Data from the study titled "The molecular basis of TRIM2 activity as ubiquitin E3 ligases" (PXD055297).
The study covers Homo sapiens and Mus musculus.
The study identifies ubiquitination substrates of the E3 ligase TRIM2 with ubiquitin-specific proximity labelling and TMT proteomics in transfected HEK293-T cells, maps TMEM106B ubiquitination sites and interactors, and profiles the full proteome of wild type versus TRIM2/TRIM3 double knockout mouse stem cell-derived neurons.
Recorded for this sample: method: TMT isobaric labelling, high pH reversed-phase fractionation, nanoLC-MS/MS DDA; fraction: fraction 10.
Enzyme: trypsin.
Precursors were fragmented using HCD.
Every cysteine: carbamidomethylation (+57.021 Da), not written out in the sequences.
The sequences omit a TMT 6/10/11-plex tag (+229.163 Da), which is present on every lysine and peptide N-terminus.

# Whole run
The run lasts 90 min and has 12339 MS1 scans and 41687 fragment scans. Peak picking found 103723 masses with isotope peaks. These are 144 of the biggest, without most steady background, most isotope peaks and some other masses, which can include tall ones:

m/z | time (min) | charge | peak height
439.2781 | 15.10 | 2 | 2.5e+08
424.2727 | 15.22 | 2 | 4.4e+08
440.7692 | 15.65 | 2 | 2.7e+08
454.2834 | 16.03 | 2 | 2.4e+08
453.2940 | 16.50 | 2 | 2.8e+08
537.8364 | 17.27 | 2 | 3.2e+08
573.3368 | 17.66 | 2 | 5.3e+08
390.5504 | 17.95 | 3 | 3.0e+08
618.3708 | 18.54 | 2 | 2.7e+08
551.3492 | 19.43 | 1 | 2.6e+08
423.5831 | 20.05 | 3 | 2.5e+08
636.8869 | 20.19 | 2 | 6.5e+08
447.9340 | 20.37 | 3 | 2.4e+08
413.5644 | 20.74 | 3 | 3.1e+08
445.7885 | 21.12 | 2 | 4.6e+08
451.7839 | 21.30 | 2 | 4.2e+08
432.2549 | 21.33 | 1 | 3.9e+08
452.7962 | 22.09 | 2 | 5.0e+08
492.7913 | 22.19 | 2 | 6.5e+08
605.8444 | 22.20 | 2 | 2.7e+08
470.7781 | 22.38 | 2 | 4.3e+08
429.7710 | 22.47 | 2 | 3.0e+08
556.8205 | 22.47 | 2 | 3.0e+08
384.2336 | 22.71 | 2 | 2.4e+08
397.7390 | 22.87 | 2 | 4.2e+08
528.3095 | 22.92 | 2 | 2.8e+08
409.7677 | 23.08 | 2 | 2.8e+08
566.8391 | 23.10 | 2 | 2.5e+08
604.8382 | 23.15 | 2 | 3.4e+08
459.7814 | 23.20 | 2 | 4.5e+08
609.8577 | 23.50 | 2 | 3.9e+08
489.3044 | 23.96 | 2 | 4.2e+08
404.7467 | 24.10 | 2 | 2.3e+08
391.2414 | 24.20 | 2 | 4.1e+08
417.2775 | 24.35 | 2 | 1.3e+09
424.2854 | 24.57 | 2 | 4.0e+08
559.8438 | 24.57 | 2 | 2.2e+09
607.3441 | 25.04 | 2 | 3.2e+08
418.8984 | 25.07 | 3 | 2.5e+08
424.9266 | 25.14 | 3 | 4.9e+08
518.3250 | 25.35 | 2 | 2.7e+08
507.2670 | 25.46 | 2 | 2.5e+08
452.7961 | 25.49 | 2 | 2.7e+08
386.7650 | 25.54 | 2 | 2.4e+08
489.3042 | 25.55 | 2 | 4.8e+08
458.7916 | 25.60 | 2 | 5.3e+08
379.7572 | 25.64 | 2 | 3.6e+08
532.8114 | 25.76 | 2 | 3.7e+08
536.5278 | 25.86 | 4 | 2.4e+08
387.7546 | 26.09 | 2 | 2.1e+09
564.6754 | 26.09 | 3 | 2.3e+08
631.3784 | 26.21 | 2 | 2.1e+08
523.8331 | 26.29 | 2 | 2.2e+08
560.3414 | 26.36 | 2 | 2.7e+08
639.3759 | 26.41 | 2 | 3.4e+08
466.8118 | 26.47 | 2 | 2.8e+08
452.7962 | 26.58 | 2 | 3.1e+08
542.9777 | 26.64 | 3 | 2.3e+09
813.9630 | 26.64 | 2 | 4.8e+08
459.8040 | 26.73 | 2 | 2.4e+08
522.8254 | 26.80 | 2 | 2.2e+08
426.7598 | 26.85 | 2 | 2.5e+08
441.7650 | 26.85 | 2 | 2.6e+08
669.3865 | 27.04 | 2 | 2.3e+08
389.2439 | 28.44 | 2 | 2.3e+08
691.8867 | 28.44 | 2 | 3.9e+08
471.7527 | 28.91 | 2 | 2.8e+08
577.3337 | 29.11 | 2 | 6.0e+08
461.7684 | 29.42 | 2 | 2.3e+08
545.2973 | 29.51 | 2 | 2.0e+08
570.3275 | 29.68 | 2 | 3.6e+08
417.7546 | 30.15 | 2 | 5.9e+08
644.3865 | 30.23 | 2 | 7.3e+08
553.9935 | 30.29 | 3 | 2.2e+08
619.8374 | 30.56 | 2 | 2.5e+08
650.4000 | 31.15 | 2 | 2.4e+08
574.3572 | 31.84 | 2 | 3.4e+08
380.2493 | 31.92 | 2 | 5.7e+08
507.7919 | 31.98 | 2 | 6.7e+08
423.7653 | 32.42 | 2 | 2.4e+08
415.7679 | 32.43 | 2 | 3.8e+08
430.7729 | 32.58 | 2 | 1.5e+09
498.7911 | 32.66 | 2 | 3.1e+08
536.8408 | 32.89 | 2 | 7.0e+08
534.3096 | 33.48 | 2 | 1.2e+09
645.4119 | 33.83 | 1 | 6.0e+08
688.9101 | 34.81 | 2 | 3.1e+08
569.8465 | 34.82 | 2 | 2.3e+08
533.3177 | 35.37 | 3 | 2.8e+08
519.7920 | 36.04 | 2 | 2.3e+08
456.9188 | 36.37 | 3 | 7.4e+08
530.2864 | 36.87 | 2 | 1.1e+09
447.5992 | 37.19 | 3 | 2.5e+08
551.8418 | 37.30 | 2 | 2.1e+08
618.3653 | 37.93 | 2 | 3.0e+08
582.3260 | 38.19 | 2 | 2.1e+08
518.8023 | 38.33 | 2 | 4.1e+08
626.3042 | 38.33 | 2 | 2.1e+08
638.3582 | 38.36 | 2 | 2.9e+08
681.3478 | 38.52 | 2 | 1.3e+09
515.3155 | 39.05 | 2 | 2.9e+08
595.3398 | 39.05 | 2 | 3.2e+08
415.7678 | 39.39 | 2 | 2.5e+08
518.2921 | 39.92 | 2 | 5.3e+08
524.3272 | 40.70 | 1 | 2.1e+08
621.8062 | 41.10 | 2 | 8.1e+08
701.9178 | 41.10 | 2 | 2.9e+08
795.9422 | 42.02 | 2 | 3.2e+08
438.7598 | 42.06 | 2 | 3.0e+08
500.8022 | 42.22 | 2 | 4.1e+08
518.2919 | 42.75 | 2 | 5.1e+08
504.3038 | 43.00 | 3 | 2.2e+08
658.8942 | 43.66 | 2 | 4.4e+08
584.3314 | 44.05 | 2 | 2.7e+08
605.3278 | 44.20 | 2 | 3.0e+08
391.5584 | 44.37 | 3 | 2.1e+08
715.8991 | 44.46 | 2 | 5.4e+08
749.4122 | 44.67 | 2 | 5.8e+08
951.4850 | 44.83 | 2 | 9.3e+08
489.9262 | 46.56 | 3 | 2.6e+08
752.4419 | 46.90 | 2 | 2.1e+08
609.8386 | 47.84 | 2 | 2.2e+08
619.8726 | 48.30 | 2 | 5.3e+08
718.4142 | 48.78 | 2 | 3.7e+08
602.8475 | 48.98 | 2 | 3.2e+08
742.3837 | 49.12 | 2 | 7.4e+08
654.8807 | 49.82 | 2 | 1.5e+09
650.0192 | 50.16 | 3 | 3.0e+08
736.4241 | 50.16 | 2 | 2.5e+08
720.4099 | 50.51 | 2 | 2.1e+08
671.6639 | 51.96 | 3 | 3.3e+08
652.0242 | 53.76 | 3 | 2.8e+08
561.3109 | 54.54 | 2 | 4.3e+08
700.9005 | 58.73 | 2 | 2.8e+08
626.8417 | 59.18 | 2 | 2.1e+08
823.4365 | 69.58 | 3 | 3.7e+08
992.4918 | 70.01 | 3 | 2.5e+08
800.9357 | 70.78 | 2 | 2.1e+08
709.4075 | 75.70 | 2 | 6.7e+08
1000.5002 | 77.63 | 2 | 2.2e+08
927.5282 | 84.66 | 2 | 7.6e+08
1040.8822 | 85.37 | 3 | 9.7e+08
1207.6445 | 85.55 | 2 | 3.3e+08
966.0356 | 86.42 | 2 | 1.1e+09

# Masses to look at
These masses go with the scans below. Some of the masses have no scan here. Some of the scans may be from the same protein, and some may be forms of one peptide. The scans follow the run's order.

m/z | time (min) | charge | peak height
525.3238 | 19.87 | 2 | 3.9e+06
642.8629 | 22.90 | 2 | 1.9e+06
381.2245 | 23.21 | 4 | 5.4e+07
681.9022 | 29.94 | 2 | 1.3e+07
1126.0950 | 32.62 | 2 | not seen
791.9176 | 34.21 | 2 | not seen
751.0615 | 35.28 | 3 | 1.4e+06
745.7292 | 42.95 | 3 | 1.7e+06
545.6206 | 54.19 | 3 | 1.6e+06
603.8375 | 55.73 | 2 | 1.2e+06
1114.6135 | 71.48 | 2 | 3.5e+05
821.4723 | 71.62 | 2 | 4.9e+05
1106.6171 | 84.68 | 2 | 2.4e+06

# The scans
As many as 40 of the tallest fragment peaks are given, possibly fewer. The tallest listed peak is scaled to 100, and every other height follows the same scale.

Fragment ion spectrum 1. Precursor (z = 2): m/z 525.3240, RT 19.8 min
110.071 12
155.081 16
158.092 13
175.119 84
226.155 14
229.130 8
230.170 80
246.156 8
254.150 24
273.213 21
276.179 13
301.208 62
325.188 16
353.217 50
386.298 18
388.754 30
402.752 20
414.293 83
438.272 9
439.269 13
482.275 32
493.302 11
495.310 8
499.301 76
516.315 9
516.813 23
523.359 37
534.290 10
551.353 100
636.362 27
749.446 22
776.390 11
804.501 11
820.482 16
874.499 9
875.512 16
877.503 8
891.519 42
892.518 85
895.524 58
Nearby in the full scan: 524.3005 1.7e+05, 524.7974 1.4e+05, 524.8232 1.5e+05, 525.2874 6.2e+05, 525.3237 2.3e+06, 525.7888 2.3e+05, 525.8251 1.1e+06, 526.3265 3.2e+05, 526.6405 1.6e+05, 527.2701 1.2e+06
Fragment ions: imm. H = 110.071, int PG = 155.081, y1-17 = 158.092, y1 = 175.119, y2-17 = 229.130, tag ion = 230.170, y2 = 246.156, int PGV = 254.150, a1 = 273.213, b1 = 301.208, int PGVA = 325.188, b5^2 = 353.217, a2 = 386.298, b6^2 = 402.752, b2 = 414.293, b7^2 = 438.272, y5-17 = 482.275, y5 = 499.301, prec-17^2 = 516.813, a3 = 523.359, b3 = 551.353, y6 = 636.362, y7 = 749.446, b6 = 804.501
Proposed peptide: ALHPGVAR, 99%
From: Retinol dehydrogenase 13 (Rdh13, Q8CEE7)

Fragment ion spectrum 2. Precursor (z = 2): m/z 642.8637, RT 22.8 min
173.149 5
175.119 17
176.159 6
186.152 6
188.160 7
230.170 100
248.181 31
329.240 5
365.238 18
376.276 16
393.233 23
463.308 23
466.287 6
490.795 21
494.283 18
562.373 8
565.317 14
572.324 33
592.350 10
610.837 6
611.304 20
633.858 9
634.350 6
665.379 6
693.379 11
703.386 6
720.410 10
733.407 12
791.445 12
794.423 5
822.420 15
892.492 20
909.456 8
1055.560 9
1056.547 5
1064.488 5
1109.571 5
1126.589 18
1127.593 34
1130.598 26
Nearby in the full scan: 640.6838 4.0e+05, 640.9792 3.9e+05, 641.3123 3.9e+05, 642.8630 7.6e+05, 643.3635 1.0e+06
Fragment ions: tag ion = 230.170, a1 = 365.238, y1 = 376.276, b1 = 393.233, y2 = 463.308, a2 = 466.287, b2 = 494.283, b3 = 565.317, y3 = 592.350, prec-18^2 = 633.858, prec-17^2 = 634.350, a4 = 665.379, b4 = 693.379, y4-17 = 703.386, y4 = 720.410, y5 = 791.445, a5 = 794.423, b5 = 822.420, y6 = 892.492, b6 = 909.456
Proposed peptide: YTAQESK, 99%
From: Signal peptide, CUB and EGF-like domain-containing protein 1 (Scube1, Q6NZL8)

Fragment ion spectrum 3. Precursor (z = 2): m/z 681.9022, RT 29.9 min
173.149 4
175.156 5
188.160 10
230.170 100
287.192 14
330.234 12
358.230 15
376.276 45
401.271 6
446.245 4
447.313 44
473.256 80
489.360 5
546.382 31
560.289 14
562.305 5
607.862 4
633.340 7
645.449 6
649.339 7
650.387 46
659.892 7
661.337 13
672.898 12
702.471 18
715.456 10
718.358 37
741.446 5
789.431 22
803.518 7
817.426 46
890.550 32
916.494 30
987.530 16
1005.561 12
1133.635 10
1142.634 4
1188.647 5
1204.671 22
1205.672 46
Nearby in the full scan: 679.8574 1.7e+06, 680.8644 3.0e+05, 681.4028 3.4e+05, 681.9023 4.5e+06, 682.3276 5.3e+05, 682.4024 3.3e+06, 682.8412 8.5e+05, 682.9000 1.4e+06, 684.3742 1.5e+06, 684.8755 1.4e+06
Fragment ions: tag ion = 230.170, b1 = 287.192, a2 = 330.234, b2 = 358.230, y1 = 376.276, y2 = 447.313, b3 = 473.256, y3 = 546.382, b4 = 560.289, a5 = 633.340, y4 = 645.449, b5 = 661.337, prec-18^2 = 672.898, y5 = 702.471, b6 = 718.358, a7 = 789.431, y6 = 803.518, b7 = 817.426, y7 = 890.550, b8 = 916.494, b9 = 987.530
Proposed peptide: GADSTGVVAK, 99%
From: Transcription intermediary factor 1-beta (Trim28, Q62318)

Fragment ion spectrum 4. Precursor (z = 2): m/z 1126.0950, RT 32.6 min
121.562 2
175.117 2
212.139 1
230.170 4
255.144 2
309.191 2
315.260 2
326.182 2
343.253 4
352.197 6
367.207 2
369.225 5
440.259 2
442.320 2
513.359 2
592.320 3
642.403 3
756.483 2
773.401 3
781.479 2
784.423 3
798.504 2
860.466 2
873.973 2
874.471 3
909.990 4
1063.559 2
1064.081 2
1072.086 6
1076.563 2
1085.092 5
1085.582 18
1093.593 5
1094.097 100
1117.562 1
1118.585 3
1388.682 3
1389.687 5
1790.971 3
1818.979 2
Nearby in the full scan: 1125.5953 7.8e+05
Fragment ions: y1 = 175.117, tag ion = 230.170, y2-17 = 255.144, a1 = 315.260, b1 = 343.253, y3-17 = 352.197, y3 = 369.225, y4 = 440.259, b2 = 442.320, b3 = 513.359, b4 = 642.403, b5-17 = 781.479, b5 = 798.504, prec-64^2 = 1093.593, prec-64^2 iso1 = 1094.097, y15-64 = 1388.682, y15-64 iso1 = 1389.687
Proposed peptide: IVAERPGTNSTGPGPM(ox)APPR via the M+1 peak, 35% or IVAERPGTNSTGP(ox)GPMAPPR via the M+1 peak, 25% or IVAERP(ox)GTNSTGPGPMAPPR via the M+1 peak, 25%
Too few site-determining ions to place the modification firmly.
From: Transcription intermediary factor 1-beta (Trim28, Q62318)

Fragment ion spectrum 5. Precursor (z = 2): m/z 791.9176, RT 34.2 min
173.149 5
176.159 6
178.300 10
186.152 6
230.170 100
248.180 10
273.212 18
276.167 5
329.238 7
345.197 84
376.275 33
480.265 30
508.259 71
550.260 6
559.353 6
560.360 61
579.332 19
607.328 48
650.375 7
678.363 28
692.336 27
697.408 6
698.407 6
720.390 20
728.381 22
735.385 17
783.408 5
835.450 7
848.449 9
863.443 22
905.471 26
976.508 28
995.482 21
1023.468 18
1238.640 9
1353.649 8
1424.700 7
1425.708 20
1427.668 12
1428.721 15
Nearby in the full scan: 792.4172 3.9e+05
Fragment ions: tag ion = 230.170, b1 = 345.197, y1 = 376.275, a2 = 480.265, b2 = 508.259, y3 = 560.360, a3 = 579.332, b3 = 607.328, a4 = 650.375, b4 = 678.363, y4 = 720.390, b5 = 735.385, prec-17^2 = 783.408, a7 = 835.450, y6 = 848.449, b7 = 863.443, y7 = 905.471, y8 = 976.508, a8 = 995.482, b8 = 1023.468, y10 = 1238.640
Proposed peptide: DYVAGGACPSK, 99%
From: Retinol dehydrogenase 13 (Rdh13, Q8CEE7)

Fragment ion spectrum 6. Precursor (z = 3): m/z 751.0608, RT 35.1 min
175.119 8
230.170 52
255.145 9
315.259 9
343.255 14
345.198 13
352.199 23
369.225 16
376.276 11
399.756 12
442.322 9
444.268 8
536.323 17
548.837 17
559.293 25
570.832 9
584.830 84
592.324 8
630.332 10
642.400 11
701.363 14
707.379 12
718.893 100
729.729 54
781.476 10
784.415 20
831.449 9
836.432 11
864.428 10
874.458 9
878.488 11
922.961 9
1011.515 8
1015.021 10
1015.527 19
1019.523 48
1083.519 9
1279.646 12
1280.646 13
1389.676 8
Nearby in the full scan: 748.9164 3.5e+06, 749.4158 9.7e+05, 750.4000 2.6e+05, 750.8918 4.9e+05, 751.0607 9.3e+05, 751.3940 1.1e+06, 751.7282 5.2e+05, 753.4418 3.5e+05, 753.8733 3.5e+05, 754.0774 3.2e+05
Fragment ions: y1 = 175.119, tag ion = 230.170, y2-17 = 255.145, a1 = 315.259, b1 = 343.255, y3-17 = 352.199, y3 = 369.225, b5^2 = 399.756, b2 = 442.322, b9^2 = 584.830, b4 = 642.400, b12^2 = 707.379, prec-64^3 = 729.729, b5-17 = 781.476, b14^2 = 784.415, y9-64 = 831.449, y11-64 = 1019.523, y11 = 1083.519, y15-64 = 1389.676
Proposed peptide: IVAERPGTN(deam)STGPGPM(ox)APPR, 80%
From: Transcription intermediary factor 1-beta (Trim28, Q62318), if the peptide is right

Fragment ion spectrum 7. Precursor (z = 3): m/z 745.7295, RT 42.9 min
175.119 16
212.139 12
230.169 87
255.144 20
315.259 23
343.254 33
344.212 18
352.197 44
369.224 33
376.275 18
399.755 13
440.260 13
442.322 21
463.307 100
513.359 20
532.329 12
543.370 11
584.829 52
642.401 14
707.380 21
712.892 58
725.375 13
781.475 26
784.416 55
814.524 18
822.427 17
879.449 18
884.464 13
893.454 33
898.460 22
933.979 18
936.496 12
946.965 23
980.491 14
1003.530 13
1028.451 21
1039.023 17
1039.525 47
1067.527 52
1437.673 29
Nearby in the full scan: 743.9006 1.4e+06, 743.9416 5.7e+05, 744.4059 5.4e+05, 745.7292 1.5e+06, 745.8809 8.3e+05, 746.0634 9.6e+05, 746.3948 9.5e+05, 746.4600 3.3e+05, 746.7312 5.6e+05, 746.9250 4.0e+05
Fragment ions: y1 = 175.119, tag ion = 230.169, y2-17 = 255.144, a1 = 315.259, b1 = 343.254, y3-17 = 352.197, y3 = 369.224, b5^2 = 399.755, y4 = 440.260, b2 = 442.322, b3 = 513.359, b9^2 = 584.829, b4 = 642.401, b12^2 = 707.380, y7 = 725.375, b5-17 = 781.475, b14^2 = 784.416, y8 = 822.427, y9 = 879.449, b16^2 = 898.460, b17^2 = 933.979, y19^2 = 946.965, y10 = 980.491, y11 = 1067.527, y15 = 1437.673
Proposed peptide: IVAERPGTN(deam)STGPGPMAPPR, 98%
From: Transcription intermediary factor 1-beta (Trim28, Q62318)

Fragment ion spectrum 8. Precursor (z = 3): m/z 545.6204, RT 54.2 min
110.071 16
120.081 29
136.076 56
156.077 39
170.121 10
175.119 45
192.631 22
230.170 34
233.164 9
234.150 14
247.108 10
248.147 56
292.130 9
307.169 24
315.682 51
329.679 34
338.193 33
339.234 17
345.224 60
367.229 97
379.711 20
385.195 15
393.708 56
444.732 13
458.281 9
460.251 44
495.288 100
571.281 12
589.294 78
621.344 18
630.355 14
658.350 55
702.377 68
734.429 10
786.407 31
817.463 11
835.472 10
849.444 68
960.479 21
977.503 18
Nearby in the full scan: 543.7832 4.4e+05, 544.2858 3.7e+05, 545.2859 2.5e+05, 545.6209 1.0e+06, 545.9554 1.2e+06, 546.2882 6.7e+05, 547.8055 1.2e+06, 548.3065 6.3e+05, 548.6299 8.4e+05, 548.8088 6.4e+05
Fragment ions: imm. H = 110.071, imm. F = 120.081, imm. Y = 136.076, y1 = 175.119, tag ion = 230.170, b2^2 = 248.147, int QY = 292.130, b3^2 = 329.679, a1 = 339.234, y3 = 345.224, b1 = 367.229, b4-17^2 = 385.195, b4^2 = 393.708, y4 = 460.251, b2 = 495.288, y5-18 = 571.281, y5 = 589.294, a3 = 630.355, b3 = 658.350, y6 = 702.377, b4 = 786.407, y7 = 849.444, y8-17 = 960.479, y8 = 977.503
Proposed peptide: HQYQFLEDAVR, 99%
From: Transcription intermediary factor 1-beta (Trim28, Q62318)

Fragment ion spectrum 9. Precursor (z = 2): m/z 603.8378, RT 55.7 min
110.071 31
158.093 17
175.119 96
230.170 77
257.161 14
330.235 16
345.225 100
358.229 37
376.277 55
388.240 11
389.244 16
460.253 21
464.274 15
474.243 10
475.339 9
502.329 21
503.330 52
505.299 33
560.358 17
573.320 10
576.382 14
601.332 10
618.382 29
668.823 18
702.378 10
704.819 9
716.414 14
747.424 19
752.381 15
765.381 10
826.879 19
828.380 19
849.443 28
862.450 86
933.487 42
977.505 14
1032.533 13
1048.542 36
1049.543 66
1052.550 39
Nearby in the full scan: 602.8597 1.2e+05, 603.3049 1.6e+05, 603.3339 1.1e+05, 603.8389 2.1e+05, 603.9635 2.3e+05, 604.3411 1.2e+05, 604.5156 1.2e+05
Relative to scan 8, the neutral mass is about 428.18 Da lighter. Shared peaks include that scan's y1, y3, y4, y6 and y7. Shifted by that mass: scan 8's b4 to 358.229 (b1 here).
Fragment ions: y1-17 = 158.093, y1 = 175.119, tag ion = 230.170, y2-17 = 257.161, a1 = 330.235, y3 = 345.225, b1 = 358.229, y4 = 460.253, b2 = 505.299, b3 = 618.382, y6 = 702.378, b4 = 747.424, y7 = 849.443, b5 = 862.450, b6 = 933.487
Proposed peptide: QFLEDAVR, 99%
From: Transcription intermediary factor 1-beta (Trim28, Q62318)

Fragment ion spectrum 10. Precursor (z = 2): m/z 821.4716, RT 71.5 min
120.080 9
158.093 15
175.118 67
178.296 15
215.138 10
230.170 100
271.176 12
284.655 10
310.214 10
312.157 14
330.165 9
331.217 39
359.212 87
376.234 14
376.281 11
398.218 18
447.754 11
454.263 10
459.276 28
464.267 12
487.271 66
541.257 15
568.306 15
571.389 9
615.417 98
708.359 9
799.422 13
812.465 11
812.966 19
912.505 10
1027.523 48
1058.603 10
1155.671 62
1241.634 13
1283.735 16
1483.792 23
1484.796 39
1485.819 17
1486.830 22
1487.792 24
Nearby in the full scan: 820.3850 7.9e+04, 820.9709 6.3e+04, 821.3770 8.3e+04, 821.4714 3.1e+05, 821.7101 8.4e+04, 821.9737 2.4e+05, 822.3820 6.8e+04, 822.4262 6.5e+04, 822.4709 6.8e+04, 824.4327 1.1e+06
Fragment ions: y1-17 = 158.093, y1 = 175.118, int TL = 215.138, tag ion = 230.170, y2-17 = 271.176, int TLD-18 = 312.157, int TLD = 330.165, a1 = 331.217, b1 = 359.212, a2 = 459.276, b2 = 487.271, int PGGTLD = 541.257, y5 = 615.417, b6 = 799.422, prec-18^2 = 812.465, prec-17^2 = 812.966, b7 = 912.505, b8 = 1027.523, y11 = 1155.671, y12 = 1283.735
Proposed peptide: EQPGGTLDLTLIR, 99%
From: Transcription intermediary factor 1-beta (Trim28, Q62318)

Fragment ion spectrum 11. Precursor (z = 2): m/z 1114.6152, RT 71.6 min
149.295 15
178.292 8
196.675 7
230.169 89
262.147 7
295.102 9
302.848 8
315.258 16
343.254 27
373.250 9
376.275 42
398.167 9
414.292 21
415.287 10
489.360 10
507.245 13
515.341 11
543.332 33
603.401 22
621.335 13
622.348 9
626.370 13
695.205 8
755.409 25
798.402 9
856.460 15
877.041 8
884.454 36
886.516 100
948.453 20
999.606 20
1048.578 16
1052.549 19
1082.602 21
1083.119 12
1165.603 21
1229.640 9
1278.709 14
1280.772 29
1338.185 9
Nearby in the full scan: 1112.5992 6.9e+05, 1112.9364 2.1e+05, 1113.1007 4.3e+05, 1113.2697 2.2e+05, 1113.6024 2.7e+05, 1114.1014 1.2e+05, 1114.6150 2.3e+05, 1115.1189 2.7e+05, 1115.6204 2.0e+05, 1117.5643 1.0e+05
Fragment ions: tag ion = 230.169, a1 = 315.258, b1 = 343.254, y1 = 376.275, int PGEN = 398.167, b2 = 414.292, y2 = 489.360, a3 = 515.341, b3 = 543.332, y3 = 603.401, b4-64 = 626.370, b5-64 = 755.409, b6-64 = 884.454, y6 = 886.516, b6 = 948.453, y7 = 999.606, b8-64 = 1052.549, b9 = 1229.640, b10-64 = 1278.709, y10 = 1280.772
Proposed peptide: LAEM(ox)EEPALLPGENIK, 99%
From: Phosphatidylinositol-3,5-bisphosphate 3-phosphatase MTMR2 (Mtmr2, Q9Z2D1)

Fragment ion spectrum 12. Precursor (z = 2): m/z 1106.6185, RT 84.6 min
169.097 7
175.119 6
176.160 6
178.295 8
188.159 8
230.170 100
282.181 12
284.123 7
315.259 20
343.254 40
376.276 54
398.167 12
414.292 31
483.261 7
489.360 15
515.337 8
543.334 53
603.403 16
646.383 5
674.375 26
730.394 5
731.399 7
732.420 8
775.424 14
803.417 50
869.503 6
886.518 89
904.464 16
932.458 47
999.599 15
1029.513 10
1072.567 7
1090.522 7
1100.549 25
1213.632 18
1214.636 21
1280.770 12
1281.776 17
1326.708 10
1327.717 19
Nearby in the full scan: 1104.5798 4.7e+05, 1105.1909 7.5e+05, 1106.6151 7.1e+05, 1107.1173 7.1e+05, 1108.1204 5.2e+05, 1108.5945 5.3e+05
Compared with scan 11, this peptide measures about 15.99 Da lighter. The peaks in common include scan 11's b2, b3, y1, y2, y3, y6, y7 and y10. Shifted by that mass: scan 11's b6 to 932.458, b9 to 1213.632.
Fragment ions: int PA = 169.097, tag ion = 230.170, int PAL = 282.181, int PGE = 284.123, a1 = 315.259, b1 = 343.254, y1 = 376.276, int PGEN = 398.167, b2 = 414.292, y2 = 489.360, a3 = 515.337, b3 = 543.334, y3 = 603.403, a4 = 646.383, b4 = 674.375, a5 = 775.424, b5 = 803.417, y6 = 886.518, a6 = 904.464, b6 = 932.458, y7 = 999.599, b7 = 1029.513, b8 = 1100.549, b9 = 1213.632, b9 iso1 = 1214.636, y10 = 1280.770, y10 iso1 = 1281.776, b10 = 1326.708
Proposed peptide: LAEMEEPALLPGENIK, 99%
From: Phosphatidylinositol-3,5-bisphosphate 3-phosphatase MTMR2 (Mtmr2, Q9Z2D1)

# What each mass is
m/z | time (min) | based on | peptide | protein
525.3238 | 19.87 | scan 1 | ALHPGVAR | Rdh13
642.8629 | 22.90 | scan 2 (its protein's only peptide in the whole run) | YTAQESK | Scube1 (rests on one peptide)
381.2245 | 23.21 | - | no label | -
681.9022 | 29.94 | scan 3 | GADSTGVVAK | Trim28
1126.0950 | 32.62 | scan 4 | IVAERPGTNSTGPGPM(ox)APPR via the M+1 peak (site uncertain) | Trim28
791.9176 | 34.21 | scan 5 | DYVAGGACPSK | Rdh13
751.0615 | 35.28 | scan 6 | IVAERPGTN(deam)STGPGPM(ox)APPR (uncertain) | Trim28, if the peptide is right
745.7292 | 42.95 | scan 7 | IVAERPGTN(deam)STGPGPMAPPR | Trim28
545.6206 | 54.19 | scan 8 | HQYQFLEDAVR | Trim28
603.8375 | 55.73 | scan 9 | QFLEDAVR | Trim28
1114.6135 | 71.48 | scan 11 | LAEM(ox)EEPALLPGENIK | Mtmr2
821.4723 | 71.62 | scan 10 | EQPGGTLDLTLIR | Trim28
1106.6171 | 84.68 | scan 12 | LAEMEEPALLPGENIK | Mtmr2

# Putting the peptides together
- Scans 1 and 5: 2 peptides of Retinol dehydrogenase 13 (Rdh13, Q8CEE7). These scans cover residues 23-33 and 227-234 of its 334 residues.
- Scans 3, 4, 7, 8, 9 and 10: 5 peptides of Transcription intermediary factor 1-beta (Trim28, Q62318). These scans cover residues 241-251, 409-428, 686-695 and 732-744 of its 834 residues. Scan 6 may belong here too.